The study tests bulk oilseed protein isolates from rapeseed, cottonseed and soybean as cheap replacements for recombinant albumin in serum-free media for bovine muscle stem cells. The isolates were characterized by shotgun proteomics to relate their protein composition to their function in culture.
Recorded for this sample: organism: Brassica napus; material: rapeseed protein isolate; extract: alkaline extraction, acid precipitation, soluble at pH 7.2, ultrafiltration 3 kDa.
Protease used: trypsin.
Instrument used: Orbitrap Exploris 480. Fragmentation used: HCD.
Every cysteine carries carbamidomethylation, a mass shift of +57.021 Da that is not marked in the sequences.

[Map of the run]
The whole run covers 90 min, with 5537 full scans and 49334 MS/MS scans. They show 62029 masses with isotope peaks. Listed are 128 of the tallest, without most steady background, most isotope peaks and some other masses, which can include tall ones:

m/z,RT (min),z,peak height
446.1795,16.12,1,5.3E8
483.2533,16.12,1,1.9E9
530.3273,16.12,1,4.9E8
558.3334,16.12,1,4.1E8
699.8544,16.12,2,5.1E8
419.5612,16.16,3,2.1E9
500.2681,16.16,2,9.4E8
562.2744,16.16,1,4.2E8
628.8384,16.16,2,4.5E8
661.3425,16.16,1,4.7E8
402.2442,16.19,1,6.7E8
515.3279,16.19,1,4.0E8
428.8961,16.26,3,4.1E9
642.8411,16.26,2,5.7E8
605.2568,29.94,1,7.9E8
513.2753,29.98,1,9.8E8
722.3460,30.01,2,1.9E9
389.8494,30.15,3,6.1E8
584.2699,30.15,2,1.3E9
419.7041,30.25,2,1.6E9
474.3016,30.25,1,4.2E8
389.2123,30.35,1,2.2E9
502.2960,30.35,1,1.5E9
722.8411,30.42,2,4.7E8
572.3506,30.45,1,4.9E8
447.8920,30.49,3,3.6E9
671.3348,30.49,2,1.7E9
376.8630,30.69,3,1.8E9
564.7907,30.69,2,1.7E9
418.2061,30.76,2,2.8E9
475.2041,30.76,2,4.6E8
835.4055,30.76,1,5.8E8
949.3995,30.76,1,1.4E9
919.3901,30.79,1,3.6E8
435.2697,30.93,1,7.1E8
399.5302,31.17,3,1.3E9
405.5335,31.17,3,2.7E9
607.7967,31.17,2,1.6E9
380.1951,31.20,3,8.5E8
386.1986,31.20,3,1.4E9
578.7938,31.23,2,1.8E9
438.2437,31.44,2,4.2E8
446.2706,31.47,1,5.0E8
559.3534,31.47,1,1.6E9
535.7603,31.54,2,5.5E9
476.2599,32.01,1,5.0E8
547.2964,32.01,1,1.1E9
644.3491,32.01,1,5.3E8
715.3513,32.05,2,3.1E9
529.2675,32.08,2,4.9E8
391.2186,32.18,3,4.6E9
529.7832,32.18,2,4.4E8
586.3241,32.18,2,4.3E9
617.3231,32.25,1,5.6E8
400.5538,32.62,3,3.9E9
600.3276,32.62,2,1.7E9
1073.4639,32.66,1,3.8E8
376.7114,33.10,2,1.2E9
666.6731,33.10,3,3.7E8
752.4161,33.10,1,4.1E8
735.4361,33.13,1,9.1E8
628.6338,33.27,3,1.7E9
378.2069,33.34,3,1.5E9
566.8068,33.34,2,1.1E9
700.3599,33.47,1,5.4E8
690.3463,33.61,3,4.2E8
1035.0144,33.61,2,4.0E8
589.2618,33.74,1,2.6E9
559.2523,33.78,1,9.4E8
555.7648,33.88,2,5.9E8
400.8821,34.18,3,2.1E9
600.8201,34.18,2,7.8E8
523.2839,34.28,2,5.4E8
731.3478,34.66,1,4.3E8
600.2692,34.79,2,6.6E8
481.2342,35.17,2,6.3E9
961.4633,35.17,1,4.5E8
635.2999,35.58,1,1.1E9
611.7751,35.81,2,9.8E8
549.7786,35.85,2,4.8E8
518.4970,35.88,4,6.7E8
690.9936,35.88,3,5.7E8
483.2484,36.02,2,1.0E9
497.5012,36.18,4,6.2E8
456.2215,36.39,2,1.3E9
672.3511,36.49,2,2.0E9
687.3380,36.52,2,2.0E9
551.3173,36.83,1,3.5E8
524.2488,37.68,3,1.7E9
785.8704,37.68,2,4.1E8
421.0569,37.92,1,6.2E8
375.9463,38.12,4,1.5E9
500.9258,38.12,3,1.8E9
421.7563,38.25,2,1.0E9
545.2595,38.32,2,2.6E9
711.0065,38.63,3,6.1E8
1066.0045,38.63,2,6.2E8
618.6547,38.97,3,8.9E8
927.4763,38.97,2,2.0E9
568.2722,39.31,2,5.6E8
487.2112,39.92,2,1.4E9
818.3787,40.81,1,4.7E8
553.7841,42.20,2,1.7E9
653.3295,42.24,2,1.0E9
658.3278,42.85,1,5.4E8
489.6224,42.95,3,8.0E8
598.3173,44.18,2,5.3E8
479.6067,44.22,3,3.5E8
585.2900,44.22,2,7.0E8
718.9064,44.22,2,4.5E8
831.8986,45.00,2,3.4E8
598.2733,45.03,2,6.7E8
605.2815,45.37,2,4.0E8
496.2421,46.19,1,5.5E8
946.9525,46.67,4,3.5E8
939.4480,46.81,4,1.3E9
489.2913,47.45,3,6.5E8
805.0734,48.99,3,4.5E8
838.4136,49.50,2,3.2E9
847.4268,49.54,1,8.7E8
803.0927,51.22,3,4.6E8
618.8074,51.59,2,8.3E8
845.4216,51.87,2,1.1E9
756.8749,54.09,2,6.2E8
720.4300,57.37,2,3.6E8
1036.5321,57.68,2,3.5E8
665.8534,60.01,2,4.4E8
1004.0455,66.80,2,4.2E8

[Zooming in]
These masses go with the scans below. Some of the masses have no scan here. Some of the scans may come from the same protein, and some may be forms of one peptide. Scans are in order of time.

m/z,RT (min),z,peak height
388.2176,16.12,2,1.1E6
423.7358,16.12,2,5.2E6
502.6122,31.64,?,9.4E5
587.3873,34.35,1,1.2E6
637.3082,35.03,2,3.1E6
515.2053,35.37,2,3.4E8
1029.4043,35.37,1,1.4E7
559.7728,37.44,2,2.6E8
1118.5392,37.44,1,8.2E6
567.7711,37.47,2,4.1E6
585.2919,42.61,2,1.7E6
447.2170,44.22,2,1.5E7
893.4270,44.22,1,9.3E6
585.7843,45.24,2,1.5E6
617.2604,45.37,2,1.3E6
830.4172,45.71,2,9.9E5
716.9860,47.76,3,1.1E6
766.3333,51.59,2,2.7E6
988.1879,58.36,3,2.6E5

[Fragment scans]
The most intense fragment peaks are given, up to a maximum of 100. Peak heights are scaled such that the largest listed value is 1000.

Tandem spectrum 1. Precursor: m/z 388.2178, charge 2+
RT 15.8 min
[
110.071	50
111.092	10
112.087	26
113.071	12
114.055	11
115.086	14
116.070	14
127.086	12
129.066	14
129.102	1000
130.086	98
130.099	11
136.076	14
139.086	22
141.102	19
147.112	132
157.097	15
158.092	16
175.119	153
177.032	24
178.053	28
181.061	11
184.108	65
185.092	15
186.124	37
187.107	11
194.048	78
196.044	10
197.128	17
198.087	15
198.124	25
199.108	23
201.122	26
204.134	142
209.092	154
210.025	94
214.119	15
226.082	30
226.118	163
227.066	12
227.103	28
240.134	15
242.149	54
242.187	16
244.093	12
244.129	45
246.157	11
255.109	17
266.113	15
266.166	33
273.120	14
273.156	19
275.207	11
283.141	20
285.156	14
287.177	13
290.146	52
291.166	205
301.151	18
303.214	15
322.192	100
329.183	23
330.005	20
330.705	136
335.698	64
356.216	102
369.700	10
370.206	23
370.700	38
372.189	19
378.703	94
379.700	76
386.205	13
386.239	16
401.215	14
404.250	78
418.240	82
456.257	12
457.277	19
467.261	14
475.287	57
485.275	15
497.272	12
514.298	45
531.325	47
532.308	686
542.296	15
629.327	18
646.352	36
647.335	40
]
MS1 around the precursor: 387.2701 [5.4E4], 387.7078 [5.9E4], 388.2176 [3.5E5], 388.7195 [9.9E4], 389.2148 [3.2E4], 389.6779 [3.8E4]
Marked peaks: 147.11: y1 +K, 204.13: y2 +G, 291.17: y3 +S, 404.25: y4 +L, 475.29: y5 +A, 532.31: y6 +G, 330.71: y7^2+ +K, 244.13: b2 +DK, 301.15: b3 +G, 372.19: b4 +A, 485.28: b5 +L, 629.33: b7 +SG, 129.10: y1-H2O, 130.09: y1-NH3, 186.12: y2-H2O, 187.11: y2-NH3, 386.24: y4-H2O, 457.28: y5-H2O, 514.30: y6-H2O, 322.19: y7-NH3^2+, 226.12: b2-H2O, 227.10: b2-NH3, 283.14: b3-H2O, 467.26: b5-H2O, 273.16: a3, 129.07: GA internal, 201.12: LS internal, 242.15: GAL internal, 329.18: GALS internal
Candidate sequences:
1) DKGALSGK 0.99
From: Uncharacterized protein (HID58_063467, A0ABQ8A4D4)

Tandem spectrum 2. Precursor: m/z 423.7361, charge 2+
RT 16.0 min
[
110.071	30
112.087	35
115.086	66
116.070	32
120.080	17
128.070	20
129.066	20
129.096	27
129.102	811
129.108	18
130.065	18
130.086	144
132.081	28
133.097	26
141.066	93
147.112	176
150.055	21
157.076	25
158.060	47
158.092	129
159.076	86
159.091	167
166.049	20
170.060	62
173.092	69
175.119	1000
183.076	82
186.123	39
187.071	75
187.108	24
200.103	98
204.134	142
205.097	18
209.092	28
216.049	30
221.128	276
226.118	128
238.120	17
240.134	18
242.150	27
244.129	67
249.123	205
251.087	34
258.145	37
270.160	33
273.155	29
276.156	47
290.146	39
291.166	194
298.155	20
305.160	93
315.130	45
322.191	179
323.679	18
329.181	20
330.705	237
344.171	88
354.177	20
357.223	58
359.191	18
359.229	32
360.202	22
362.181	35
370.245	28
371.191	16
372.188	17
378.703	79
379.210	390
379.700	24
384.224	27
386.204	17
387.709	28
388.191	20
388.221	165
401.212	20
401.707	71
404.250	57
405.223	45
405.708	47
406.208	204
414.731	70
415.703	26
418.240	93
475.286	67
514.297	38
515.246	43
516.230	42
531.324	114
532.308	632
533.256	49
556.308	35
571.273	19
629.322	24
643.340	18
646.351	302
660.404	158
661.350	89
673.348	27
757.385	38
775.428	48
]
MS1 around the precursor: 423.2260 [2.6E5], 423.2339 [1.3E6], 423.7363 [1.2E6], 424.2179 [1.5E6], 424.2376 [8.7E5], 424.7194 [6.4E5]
Against scan 1, this peptide measures about 71.04 Da heavier. The two peak together, so the shorter may have broken off the longer in the ion source. The peaks in common include that scan's y1, y2, y3, y4, y5, y6 and y7^2+. Shifted by that mass: scan 1's b3 to 372.19 (b4 here), b5 to 556.31 (b6 here).
Marked peaks: 147.11: y1 +K, 204.13: y2 +G, 291.17: y3 +S, 404.25: y4 +L, 475.29: y5 +A, 532.31: y6 +G, 660.40: y7 +K, 330.71: y7^2+, 775.43: y8 +D, 388.22: y8^2+, 187.07: b2 +AD, 372.19: b4 +KG, 556.31: b6 +AL, 643.34: b7 +S, 129.10: y1-H2O, 130.09: y1-NH3, 186.12: y2-H2O, 187.11: y2-NH3, 273.16: y3-H2O, 514.30: y6-H2O, 258.15: y6-NH3^2+, 322.19: y7-NH3^2+, 379.21: y8-H2O^2+, 354.18: b4-H2O, 159.08: a2, 414.73: precursor-H2O^2+, 242.15: GAL internal, 329.18: GALS internal, 370.25: KGAL internal
Candidate sequences:
1) ADKGALSGK 0.99
From: Uncharacterized protein (HID58_063467, A0ABQ8A4D4)

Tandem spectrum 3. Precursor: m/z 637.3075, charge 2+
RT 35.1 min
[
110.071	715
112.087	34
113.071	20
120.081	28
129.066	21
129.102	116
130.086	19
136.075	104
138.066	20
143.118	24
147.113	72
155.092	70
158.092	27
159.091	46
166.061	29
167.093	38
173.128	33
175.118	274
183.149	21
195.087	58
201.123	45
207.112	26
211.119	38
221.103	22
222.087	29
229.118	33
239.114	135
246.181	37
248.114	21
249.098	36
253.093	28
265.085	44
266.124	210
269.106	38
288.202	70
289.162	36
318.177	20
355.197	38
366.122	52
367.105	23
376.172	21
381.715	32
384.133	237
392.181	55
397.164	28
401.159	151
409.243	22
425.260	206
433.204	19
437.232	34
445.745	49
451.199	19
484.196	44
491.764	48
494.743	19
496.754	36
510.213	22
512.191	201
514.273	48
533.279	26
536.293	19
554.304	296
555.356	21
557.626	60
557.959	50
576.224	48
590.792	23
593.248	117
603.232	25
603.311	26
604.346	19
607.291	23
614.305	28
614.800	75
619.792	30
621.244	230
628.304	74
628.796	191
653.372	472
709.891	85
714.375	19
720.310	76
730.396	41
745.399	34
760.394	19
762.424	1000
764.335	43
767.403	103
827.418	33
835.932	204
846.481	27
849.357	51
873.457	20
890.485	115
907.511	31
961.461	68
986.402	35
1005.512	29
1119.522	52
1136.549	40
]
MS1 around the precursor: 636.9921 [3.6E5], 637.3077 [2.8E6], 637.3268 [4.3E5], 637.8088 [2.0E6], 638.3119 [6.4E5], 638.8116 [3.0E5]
Marked peaks: 175.12: y1 +R, 762.42: y6, 381.72: y6^2+, 890.49: y7 +Q, 445.75: y7^2+, 1005.51: y8 +D, 1136.55: y9 +M, 269.11: b2 +HM, 384.13: b3 +D, 512.19: b4 +Q, 158.09: y1-NH3, 745.40: y6-NH3, 873.46: y7-NH3, 437.23: y7-NH3^2+, 494.74: y8-NH3^2+, 1119.52: y9-NH3, 366.12: b3-H2O, 484.20: a4, 628.30: precursor-H2O^2+, 628.80: precursor-NH3^2+, 110.07: imm(H), 112.09: imm(R-NH3)
Candidate sequences:
1) HMDQESRSKR 0.60
2) none of these 0.40
From: MGS-like domain-containing protein (HID58_021258, A0ABQ8CVX2), if the peptide is right

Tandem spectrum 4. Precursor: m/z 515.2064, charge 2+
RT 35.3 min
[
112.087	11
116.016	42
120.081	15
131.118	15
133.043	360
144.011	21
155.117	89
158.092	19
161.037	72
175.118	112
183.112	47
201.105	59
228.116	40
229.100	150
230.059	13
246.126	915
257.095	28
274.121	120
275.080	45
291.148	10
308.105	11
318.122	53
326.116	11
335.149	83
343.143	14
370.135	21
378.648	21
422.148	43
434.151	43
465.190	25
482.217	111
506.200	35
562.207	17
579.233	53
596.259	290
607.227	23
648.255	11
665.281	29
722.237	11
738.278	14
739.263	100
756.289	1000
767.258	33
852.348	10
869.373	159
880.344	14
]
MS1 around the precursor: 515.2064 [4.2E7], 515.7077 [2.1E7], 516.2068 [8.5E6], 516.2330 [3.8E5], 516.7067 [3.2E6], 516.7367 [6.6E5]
Marked peaks: 175.12: y1 +R, 335.15: y2 +C, 482.22: y3 +F, 596.26: y4 +N, 756.29: y5 +C, 378.65: y5^2+, 869.37: y6 +L, 274.12: b2 +CL, 434.15: b3 +C, 158.09: y1-NH3, 318.12: y2-NH3, 465.19: y3-NH3, 579.23: y4-NH3, 739.26: y5-NH3, 370.14: y5-NH3^2+, 852.35: y6-NH3, 133.04: a1, 246.13: a2, 506.20: precursor-H2O^2+, 275.08: CN internal, 308.11: FC internal, 422.15: CNF internal, 112.09: imm(R-NH3), 120.08: imm(F)
Candidate sequences:
1) CLCNFCR 0.99
From: Uncharacterized protein (HID58_063467, A0ABQ8A4D4)

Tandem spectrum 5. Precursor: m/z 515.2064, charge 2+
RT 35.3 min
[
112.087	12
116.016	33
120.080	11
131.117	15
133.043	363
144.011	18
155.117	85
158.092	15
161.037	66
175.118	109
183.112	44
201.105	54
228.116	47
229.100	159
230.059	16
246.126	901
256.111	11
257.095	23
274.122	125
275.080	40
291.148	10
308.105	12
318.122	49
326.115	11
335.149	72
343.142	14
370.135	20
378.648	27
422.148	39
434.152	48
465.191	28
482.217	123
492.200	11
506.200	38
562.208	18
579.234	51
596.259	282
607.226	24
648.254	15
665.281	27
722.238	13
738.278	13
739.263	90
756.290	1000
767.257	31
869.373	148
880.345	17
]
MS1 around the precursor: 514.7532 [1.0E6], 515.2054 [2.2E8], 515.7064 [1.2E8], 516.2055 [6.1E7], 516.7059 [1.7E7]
The same precursor as scan 4 and at about the same time. Shared peaks include that scan's b3, y1, y2, y3, y4, y5, y5^2+ and y6.
Marked peaks: 175.12: y1 +R, 335.15: y2 +C, 482.22: y3 +F, 596.26: y4 +N, 756.29: y5 +C, 378.65: y5^2+, 869.37: y6 +L, 274.12: b2 +CL, 434.15: b3 +C, 158.09: y1-NH3, 318.12: y2-NH3, 465.19: y3-NH3, 579.23: y4-NH3, 739.26: y5-NH3, 370.14: y5-NH3^2+, 256.11: b2-H2O, 133.04: a1, 246.13: a2, 506.20: precursor-H2O^2+, 275.08: CN internal, 308.11: FC internal, 422.15: CNF internal, 112.09: imm(R-NH3), 120.08: imm(F)
Candidate sequences:
1) CLCNFCR 0.99
From: Uncharacterized protein (HID58_063467, A0ABQ8A4D4)

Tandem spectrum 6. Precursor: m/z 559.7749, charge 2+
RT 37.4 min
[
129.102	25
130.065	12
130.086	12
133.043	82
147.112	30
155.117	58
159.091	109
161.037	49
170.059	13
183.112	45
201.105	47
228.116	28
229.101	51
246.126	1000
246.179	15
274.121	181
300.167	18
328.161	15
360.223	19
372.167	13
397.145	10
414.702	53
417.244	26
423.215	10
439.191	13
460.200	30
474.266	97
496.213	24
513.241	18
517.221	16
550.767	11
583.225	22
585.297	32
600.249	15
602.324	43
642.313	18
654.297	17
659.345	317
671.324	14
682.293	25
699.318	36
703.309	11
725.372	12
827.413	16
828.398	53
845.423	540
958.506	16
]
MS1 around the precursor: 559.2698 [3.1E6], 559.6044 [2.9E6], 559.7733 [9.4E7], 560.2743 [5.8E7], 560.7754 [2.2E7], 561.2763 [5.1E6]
Marked peaks: 147.11: y1 +K, 246.18: y2 +V, 360.22: y3 +N, 417.24: y4 +G, 474.27: y5 +G, 602.32: y6 +Q, 659.35: y7 +G, 845.42: y8 +W, 423.22: y8^2+, 958.51: y9 +I, 274.12: b2 +CI, 460.20: b3 +W, 517.22: b4 +G, 129.10: y1-H2O, 130.09: y1-NH3, 585.30: y6-NH3, 642.31: y7-NH3, 828.40: y8-NH3, 414.70: y8-NH3^2+, 133.04: a1, 246.13: a2, 550.77: precursor-H2O^2+, 328.16: GGNV internal, 372.17: WGQ internal, 159.09: imm(W)
Candidate sequences:
1) CIWGQGGNVK 0.99
From: Uncharacterized protein (HID58_063467, A0ABQ8A4D4)

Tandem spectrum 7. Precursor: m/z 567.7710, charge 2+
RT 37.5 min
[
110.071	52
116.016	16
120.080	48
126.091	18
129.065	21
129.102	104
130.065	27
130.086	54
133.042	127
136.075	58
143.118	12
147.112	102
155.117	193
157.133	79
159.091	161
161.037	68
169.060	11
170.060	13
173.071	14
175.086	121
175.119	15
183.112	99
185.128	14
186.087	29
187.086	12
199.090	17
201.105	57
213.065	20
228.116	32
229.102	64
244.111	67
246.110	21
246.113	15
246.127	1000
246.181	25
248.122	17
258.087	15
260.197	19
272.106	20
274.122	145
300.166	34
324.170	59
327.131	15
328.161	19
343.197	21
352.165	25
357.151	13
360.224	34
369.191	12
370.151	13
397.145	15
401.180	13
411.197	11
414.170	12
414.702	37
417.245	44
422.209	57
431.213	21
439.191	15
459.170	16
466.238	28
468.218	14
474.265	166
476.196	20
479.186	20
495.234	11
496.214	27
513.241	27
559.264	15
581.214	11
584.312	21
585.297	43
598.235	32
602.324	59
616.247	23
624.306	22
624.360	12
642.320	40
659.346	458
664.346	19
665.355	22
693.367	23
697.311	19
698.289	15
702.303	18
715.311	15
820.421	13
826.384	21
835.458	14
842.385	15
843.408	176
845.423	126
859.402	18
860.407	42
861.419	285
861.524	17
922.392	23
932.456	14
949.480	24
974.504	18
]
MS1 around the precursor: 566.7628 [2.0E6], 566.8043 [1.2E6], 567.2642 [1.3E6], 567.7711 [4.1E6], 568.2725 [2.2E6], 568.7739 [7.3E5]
Compared with scan 6, this peptide measures about 15.99 Da heavier. Recurring here: that scan's b2, y1, y2, y3, y4, y5, y6 and y7. Shifted by that mass, divided by the ion's charge: that scan's b3 to 476.20, y8 to 861.42, y8^2+ to 431.21, y9 to 974.50.
Marked peaks: 147.11: y1 +K, 246.18: y2 +V, 360.22: y3 +N, 417.25: y4 +G, 474.27: y5 +G, 602.32: y6 +Q, 659.35: y7 +G, 861.42: y8 +W(ox), 431.21: y8^2+, 974.50: y9 +I, 274.12: b2 +CI, 476.20: b3 +W(ox), 129.10: y1-H2O, 130.09: y1-NH3, 343.20: y3-NH3, 585.30: y6-NH3, 642.32: y7-NH3, 133.04: a1, 246.13: a2, 186.09: GQ internal, 328.16: GGNV internal, 357.15: QGGN internal, 159.09: imm(W)
Candidate sequences:
1) CIW(ox)GQGGNVK 0.90
From: Uncharacterized protein (HID58_063467, A0ABQ8A4D4)

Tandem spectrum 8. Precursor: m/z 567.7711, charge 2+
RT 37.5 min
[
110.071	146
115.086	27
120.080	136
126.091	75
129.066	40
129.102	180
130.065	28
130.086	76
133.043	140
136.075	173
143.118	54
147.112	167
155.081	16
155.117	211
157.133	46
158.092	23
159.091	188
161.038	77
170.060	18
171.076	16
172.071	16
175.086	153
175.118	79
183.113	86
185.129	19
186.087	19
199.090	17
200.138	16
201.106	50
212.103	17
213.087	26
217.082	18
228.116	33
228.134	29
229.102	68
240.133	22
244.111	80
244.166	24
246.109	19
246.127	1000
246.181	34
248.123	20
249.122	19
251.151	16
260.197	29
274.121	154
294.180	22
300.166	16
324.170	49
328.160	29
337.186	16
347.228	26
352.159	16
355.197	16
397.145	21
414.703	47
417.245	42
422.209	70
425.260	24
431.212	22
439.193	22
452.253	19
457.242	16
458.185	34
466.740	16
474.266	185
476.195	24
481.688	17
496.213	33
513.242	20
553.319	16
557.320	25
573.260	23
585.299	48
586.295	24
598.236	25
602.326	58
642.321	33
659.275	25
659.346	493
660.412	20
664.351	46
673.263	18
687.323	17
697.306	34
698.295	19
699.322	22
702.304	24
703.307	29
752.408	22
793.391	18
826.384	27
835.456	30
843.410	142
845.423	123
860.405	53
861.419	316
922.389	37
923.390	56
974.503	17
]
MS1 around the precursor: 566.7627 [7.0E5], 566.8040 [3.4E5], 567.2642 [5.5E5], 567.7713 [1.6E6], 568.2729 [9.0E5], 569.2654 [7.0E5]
Same precursor as scan 7 and at about the same time. Recurring here: that scan's y2, y4, y5, y6, y7, y8, y8^2+ and y9.
Marked peaks: 147.11: y1 +K, 246.18: y2 +V, 417.25: y4 +GN, 474.27: y5 +G, 602.33: y6 +Q, 659.35: y7 +G, 861.42: y8 +W(ox), 431.21: y8^2+, 974.50: y9 +I, 274.12: b2 +CI, 476.20: b3 +W(ox), 129.10: y1-H2O, 130.09: y1-NH3, 457.24: y5-NH3, 585.30: y6-NH3, 642.32: y7-NH3, 458.19: b3-H2O, 133.04: a1, 246.13: a2, 158.09: GQ-CO internal, 172.07: GN internal, 186.09: GQ internal, 328.16: GGNV internal, 159.09: imm(W)
Candidate sequences:
1) CIW(ox)GQGGNVK 0.90
From: Uncharacterized protein (HID58_063467, A0ABQ8A4D4)

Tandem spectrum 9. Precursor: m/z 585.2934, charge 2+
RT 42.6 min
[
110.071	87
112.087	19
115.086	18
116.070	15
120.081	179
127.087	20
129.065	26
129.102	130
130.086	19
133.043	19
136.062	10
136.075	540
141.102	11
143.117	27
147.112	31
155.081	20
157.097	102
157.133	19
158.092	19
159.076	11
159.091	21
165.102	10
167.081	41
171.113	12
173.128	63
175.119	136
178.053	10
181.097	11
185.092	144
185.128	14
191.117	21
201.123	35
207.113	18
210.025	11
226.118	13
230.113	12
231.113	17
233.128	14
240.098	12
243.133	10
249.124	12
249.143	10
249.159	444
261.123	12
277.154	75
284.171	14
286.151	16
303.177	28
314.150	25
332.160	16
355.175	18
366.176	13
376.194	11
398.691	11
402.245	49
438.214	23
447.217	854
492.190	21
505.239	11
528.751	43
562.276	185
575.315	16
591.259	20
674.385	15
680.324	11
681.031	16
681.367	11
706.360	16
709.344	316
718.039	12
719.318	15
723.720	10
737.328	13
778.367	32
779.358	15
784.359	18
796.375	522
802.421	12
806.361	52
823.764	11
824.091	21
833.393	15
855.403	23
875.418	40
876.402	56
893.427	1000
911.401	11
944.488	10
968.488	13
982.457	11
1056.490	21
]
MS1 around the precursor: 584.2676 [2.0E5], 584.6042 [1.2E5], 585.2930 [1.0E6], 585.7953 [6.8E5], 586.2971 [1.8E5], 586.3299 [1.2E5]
Marked peaks: 175.12: y1 +R, 303.18: y2 +Q, 402.25: y3 +V, 562.28: y4 +C, 709.34: y5 +F, 355.18: y5^2+, 796.38: y6 +S, 398.69: y6^2+, 893.43: y7 +P, 447.22: y7^2+, 1056.49: y8 +Y, 528.75: y8^2+, 277.15: b2 +IY, 158.09: y1-NH3, 286.15: y2-NH3, 778.37: y6-H2O, 875.42: y7-H2O, 876.40: y7-NH3, 438.21: y7-H2O^2+, 249.16: a2, 157.10: PS-CO internal, 167.08: PS-H2O internal, 185.09: PS internal, 233.13: YP-CO internal, 261.12: YP internal, 314.15: PSF-H2O internal, 332.16: PSF internal, 492.19: PSFC internal, 591.26: PSFCV internal, 719.32: PSFCVQ internal, 112.09: imm(R-NH3), 120.08: imm(F), 133.04: imm(C(cam)), 136.08: imm(Y)
Candidate sequences:
1) IYPSFCVQR 0.99
From: Uncharacterized protein (HID58_063467, A0ABQ8A4D4)

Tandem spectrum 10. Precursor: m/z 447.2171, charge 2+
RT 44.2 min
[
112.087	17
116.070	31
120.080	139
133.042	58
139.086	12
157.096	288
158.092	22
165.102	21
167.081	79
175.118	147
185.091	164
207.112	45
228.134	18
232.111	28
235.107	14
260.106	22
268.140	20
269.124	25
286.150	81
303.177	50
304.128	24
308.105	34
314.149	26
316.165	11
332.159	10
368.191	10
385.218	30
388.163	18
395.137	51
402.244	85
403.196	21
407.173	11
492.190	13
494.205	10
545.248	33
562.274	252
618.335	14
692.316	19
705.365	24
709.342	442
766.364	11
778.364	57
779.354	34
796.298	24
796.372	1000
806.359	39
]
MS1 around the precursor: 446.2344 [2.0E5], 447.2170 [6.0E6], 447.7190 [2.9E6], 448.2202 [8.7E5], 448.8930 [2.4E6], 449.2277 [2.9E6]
Compared with scan 9, this peptide measures about 276.15 Da lighter. The peaks in common include scan 9's y1, y2, y3, y4, y5 and y6.
Marked peaks: 175.12: y1 +R, 303.18: y2 +Q, 402.24: y3 +V, 562.27: y4 +C, 709.34: y5 +F, 796.37: y6 +S, 185.09: b2 +PS, 332.16: b3 +F, 492.19: b4 +C, 158.09: y1-NH3, 286.15: y2-NH3, 385.22: y3-NH3, 545.25: y4-NH3, 692.32: y5-NH3, 778.36: y6-H2O, 779.35: y6-NH3, 167.08: b2-H2O, 314.15: b3-H2O, 157.10: a2, 207.11: SF-CO internal, 228.13: VQ internal, 232.11: CV-CO internal, 235.11: SF internal, 260.11: CV internal, 308.11: FC internal, 388.16: CVQ internal, 395.14: SFC internal, 407.17: FCV internal, 494.21: SFCV internal, 112.09: imm(R-NH3), 120.08: imm(F), 133.04: imm(C(cam))
Candidate sequences:
1) PSFCVQR 0.99
From: Uncharacterized protein (HID58_063467, A0ABQ8A4D4)

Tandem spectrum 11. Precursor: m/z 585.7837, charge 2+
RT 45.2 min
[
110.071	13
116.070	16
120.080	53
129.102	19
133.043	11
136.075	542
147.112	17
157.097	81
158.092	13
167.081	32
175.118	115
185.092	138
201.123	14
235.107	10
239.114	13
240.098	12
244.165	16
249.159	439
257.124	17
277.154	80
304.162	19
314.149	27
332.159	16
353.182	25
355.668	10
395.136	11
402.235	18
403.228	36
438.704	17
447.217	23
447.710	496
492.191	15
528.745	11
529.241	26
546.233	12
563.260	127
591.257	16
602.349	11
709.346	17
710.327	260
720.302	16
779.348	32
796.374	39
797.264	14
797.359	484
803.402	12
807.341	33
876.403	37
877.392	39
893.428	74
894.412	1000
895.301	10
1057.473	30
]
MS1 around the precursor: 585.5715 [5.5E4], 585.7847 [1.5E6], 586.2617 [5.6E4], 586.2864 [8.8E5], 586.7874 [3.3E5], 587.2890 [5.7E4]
Against scan 9, the neutral mass is about 0.98 Da heavier. The peaks in common include scan 9's b2 and y1. Shifted by that mass, divided by the ion's charge: scan 9's y2 to 304.16, y3 to 403.23, y4 to 563.26, y5 to 710.33, y5^2+ to 355.67.
Marked peaks: 175.12: y1 +R, 304.16: y2 +Q(deam), 403.23: y3 +V, 563.26: y4 +C, 710.33: y5 +F, 355.67: y5^2+, 797.36: y6 +S, 894.41: y7 +P, 447.71: y7^2+, 1057.47: y8 +Y, 529.24: y8^2+, 277.15: b2 +IY, 158.09: y1-NH3, 546.23: y4-NH3, 779.35: y6-H2O, 876.40: y7-H2O, 877.39: y7-NH3, 438.70: y7-H2O^2+, 249.16: a2, 157.10: PS-CO internal, 167.08: PS-H2O internal, 185.09: PS internal, 235.11: SF internal, 314.15: PSF-H2O internal, 332.16: PSF internal, 395.14: SFC internal, 492.19: PSFC internal, 591.26: PSFCV internal, 720.30: PSFCVQ(deam) internal, 120.08: imm(F), 133.04: imm(C(cam)), 136.08: imm(Y)
Candidate sequences:
1) IYPSFCVQ(deam)R 0.99
From: Uncharacterized protein (HID58_063467, A0ABQ8A4D4)

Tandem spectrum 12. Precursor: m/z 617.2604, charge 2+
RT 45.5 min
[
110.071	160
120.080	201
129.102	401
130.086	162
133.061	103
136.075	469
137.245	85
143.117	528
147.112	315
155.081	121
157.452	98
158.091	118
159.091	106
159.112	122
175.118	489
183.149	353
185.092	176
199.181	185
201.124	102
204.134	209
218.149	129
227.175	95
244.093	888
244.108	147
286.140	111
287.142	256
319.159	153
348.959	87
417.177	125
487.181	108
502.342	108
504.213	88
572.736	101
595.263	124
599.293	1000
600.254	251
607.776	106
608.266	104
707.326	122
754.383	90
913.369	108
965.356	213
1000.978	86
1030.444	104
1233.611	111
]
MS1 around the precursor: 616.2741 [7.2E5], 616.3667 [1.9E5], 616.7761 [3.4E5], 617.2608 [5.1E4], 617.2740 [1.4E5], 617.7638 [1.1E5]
Marked peaks: -
Candidate sequences: unassigned

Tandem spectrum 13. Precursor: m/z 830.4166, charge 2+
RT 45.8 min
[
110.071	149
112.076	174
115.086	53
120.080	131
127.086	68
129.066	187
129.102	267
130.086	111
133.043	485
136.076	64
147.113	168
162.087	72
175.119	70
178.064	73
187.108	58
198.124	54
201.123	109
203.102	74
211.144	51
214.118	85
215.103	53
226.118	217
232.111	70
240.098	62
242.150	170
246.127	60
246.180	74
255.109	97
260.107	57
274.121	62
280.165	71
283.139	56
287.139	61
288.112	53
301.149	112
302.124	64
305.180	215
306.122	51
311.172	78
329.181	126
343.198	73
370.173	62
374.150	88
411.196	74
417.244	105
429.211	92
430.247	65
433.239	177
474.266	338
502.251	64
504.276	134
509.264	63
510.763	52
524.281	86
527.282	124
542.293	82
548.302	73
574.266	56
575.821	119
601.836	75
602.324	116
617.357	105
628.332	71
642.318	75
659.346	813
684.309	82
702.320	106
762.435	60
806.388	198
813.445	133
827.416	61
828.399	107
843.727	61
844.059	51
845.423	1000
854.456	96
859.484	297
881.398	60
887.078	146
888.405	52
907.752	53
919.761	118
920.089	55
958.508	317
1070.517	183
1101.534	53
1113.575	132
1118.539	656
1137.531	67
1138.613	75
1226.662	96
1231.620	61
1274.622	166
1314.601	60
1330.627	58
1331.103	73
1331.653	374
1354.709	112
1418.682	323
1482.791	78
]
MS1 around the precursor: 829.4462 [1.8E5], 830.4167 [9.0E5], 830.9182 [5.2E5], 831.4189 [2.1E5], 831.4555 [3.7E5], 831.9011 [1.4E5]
Against scan 6, the neutral mass is about 541.28 Da heavier. Recurring here: that scan's y1, y2, y4, y5, y6, y7, y8 and y9.
Marked peaks: 147.11: y1 +K, 246.18: y2 +V, 417.24: y4 +GN, 474.27: y5 +G, 602.32: y6 +Q, 659.35: y7 +G, 845.42: y8 +W, 958.51: y9 +I, 1118.54: y10 +C, 1274.62: y11 +K(fo), 1331.65: y12 +G, 1418.68: y13 +S, 129.07: b2 +GA, 242.15: b3 +L, 329.18: b4 +S, 542.29: b6 +GK(fo), 702.32: b7 +C, 129.10: y1-H2O, 130.09: y1-NH3, 343.20: y3-NH3, 642.32: y7-NH3, 828.40: y8-NH3, 311.17: b4-H2O, 524.28: b6-H2O, 684.31: b7-H2O, 201.12: LS internal, 214.12: GK(fo) internal, 246.13: CI-CO internal, 274.12: CI internal, 283.14: SGK(fo)-H2O internal, 301.15: SGK(fo) internal, 374.15: GK(fo)C internal, 133.04: imm(C(cam))
Candidate sequences:
1) GALSGK(fo)CIWGQGGNVK 0.90
From: Uncharacterized protein (HID58_063467, A0ABQ8A4D4)

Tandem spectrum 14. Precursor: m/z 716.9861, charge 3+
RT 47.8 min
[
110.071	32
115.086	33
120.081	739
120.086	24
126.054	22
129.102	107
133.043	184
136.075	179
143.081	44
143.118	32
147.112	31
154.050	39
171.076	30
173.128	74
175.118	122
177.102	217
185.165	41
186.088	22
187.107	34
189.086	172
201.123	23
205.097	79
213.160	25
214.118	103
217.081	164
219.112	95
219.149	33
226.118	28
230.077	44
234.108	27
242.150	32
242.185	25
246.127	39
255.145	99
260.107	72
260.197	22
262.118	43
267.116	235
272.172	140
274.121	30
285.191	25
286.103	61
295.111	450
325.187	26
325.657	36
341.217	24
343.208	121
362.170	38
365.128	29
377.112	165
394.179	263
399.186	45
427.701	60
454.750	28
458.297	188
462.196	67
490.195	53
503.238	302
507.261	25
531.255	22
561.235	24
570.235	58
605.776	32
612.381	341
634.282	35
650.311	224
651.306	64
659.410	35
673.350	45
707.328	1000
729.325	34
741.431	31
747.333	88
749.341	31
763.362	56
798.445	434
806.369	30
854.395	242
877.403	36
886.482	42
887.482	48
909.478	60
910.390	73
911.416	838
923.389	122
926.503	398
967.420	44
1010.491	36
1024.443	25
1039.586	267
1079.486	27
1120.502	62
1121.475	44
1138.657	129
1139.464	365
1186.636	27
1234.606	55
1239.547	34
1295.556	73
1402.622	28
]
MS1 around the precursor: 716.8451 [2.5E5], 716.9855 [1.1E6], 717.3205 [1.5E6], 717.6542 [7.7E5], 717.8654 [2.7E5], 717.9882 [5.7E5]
Marked peaks: 175.12: y1 +R, 272.17: y2 +P, 343.21: y3 +A, 503.24: y4 +C, 650.31: y5 +F, 325.66: y5^2+, 707.33: y6 +G, 854.40: y7 +F, 427.70: y7^2+, 911.42: y8 +G, 1010.49: y9 +V, 1239.55: y12 +GGD, 1402.62: y13 +Y, 217.08: b2 +SE, 377.11: b3 +C, 490.20: b4 +L, 747.33: b6 +KE, 910.39: b7 +Y, 967.42: b8 +G, 1024.44: b9 +G, 1139.46: b10 +D, 570.24: b10^2+, 1295.56: b12 +VG, 255.15: y2-NH3, 729.33: b6-H2O, 561.24: b10-H2O^2+, 189.09: a2, 177.10: GF-CO internal, 205.10: GF internal, 230.08: GGD internal, 242.19: LK internal, 246.13: CL-CO internal, 262.12: GFG internal, 274.12: CL internal, 365.13: GFC internal, 531.26: ECLK internal, 120.08: imm(F), 133.04: imm(C(cam)), 136.08: imm(Y)
Candidate sequences:
1) SECLKEYGGDVGFGFCAPR 0.99
From: Uncharacterized protein (HID58_063467, A0ABQ8A4D4)

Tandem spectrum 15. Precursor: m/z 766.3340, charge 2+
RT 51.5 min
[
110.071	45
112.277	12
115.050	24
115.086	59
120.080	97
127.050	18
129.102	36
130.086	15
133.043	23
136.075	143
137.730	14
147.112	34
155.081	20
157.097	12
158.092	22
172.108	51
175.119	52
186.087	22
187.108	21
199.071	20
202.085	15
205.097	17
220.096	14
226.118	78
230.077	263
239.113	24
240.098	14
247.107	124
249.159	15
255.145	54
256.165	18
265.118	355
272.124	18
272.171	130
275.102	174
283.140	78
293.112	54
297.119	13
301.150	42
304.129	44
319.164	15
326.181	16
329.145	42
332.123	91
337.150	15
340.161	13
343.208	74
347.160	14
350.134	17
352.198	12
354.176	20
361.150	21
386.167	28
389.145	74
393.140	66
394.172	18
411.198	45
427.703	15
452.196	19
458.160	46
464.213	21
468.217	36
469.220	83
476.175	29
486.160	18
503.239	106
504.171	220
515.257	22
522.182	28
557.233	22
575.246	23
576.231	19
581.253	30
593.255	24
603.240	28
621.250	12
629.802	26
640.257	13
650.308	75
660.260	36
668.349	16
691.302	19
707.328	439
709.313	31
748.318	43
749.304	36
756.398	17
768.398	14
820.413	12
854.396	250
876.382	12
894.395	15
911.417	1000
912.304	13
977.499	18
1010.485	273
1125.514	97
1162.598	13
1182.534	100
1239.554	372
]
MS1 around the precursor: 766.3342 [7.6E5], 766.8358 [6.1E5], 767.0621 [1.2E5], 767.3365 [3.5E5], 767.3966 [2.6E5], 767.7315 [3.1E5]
Compared with scan 14, this peptide measures about 617.28 Da lighter. Shared peaks include that scan's y4, y5, y6, y7, y7^2+, y8, y9 and y12. Shifted by that mass: scan 14's b7 to 293.11 (b2 here), b8 to 350.13 (b3 here), b10 to 522.18 (b5 here).
Marked peaks: 175.12: y1 +R, 272.17: y2 +P, 343.21: y3 +A, 503.24: y4 +C, 650.31: y5 +F, 707.33: y6 +G, 854.40: y7 +F, 427.70: y7^2+, 911.42: y8 +G, 1010.49: y9 +V, 1125.51: y10 +D, 1182.53: y11 +G, 1239.55: y12 +G, 293.11: b2 +EY, 350.13: b3 +G, 522.18: b5 +GD, 621.25: b6 +V, 158.09: y1-NH3, 255.15: y2-NH3, 326.18: y3-NH3, 894.40: y8-NH3, 275.10: b2-H2O, 332.12: b3-H2O, 389.15: b4-H2O, 504.17: b5-H2O, 603.24: b6-H2O, 660.26: b7-H2O, 265.12: a2, 593.26: a6, 115.05: GG internal, 129.10: VG-CO internal, 157.10: VG internal, 205.10: GF internal, 230.08: GGD internal, 272.12: GDV internal, 329.15: GGDV internal, 393.14: YGGD internal, 120.08: imm(F), 133.04: imm(C(cam)), 136.08: imm(Y)
Candidate sequences:
1) EYGGDVGFGFCAPR 0.99
From: Uncharacterized protein (HID58_063467, A0ABQ8A4D4)

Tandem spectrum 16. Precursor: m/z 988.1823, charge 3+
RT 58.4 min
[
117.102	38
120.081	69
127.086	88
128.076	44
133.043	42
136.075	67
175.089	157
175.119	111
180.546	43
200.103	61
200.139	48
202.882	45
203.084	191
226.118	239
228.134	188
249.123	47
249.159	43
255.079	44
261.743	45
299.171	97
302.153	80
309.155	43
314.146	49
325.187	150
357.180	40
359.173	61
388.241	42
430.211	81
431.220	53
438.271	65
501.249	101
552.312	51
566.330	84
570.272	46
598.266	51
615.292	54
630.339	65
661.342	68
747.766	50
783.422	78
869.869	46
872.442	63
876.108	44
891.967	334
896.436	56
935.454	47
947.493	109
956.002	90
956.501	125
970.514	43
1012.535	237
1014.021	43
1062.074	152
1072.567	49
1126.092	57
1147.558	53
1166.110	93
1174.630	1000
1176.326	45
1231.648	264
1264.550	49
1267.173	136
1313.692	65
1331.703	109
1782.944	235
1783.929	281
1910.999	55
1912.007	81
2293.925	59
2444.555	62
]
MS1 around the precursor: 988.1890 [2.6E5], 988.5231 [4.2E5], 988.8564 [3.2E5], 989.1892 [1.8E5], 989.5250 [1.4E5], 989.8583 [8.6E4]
Marked peaks: 175.12: y1 +R, 630.34: y5, 872.44: y7 +QN, 1062.07: y18^2+, 1174.63: y20^2+ +PQ, 1231.65: y21^2+ +N, 1267.17: y22^2+ +A, 203.08: b2 +AM, 302.15: b3 +V, 430.21: b4 +Q, 501.25: b5 +A, 615.29: b6 +N, 1166.11: y20-NH3^2+, 598.27: b6-NH3, 175.09: a2, 299.17: VQA internal, 314.15: QAN internal, 325.19: PNL internal, 359.17: MVQ internal
Candidate sequences:
1) AMVQANPQILQPMLQELGKQNPNLMR 0.90
From: Ubiquitin receptor RAD23 (LOC121212387, A0ABM2ZDQ3, Gossypium hirsutum)

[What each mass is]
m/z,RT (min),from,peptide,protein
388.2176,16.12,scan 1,DKGALSGK,Uncharacterized protein (A0ABQ8A4D4)
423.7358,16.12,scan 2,ADKGALSGK,Uncharacterized protein (A0ABQ8A4D4)
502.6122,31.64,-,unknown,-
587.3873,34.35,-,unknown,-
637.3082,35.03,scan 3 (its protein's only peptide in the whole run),HMDQESRSKR (uncertain),"MGS-like domain-containing protein (A0ABQ8CVX2), if the peptide is right (rests on one peptide)"
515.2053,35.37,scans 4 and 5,CLCNFCR,Uncharacterized protein (A0ABQ8A4D4)
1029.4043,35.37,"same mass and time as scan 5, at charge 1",CLCNFCR,Uncharacterized protein (A0ABQ8A4D4)
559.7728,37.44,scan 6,CIWGQGGNVK,Uncharacterized protein (A0ABQ8A4D4)
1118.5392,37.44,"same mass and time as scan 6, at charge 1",CIWGQGGNVK,Uncharacterized protein (A0ABQ8A4D4)
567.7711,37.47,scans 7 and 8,CIW(ox)GQGGNVK,Uncharacterized protein (A0ABQ8A4D4)
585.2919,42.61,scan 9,IYPSFCVQR,Uncharacterized protein (A0ABQ8A4D4)
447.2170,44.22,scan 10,PSFCVQR,Uncharacterized protein (A0ABQ8A4D4)
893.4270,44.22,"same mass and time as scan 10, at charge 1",PSFCVQR,Uncharacterized protein (A0ABQ8A4D4)
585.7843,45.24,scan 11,IYPSFCVQ(deam)R,Uncharacterized protein (A0ABQ8A4D4)
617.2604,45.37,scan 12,unknown,-
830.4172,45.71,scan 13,GALSGK(fo)CIWGQGGNVK,Uncharacterized protein (A0ABQ8A4D4)
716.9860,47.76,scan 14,SECLKEYGGDVGFGFCAPR,Uncharacterized protein (A0ABQ8A4D4)
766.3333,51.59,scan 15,EYGGDVGFGFCAPR,Uncharacterized protein (A0ABQ8A4D4)
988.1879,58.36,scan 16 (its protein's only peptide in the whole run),AMVQANPQILQPMLQELGKQNPNLMR,Ubiquitin receptor RAD23 (A0ABM2ZDQ3) (rests on one peptide)

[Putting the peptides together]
- Scans 1, 2, 4, 5, 6, 7, 8, 9, 10, 11, 13, 14 and 15: 9 peptides of Uncharacterized protein (HID58_063467, A0ABQ8A4D4). These scans cover residues 1323-1350 and 1353-1378 of its 1388 residues.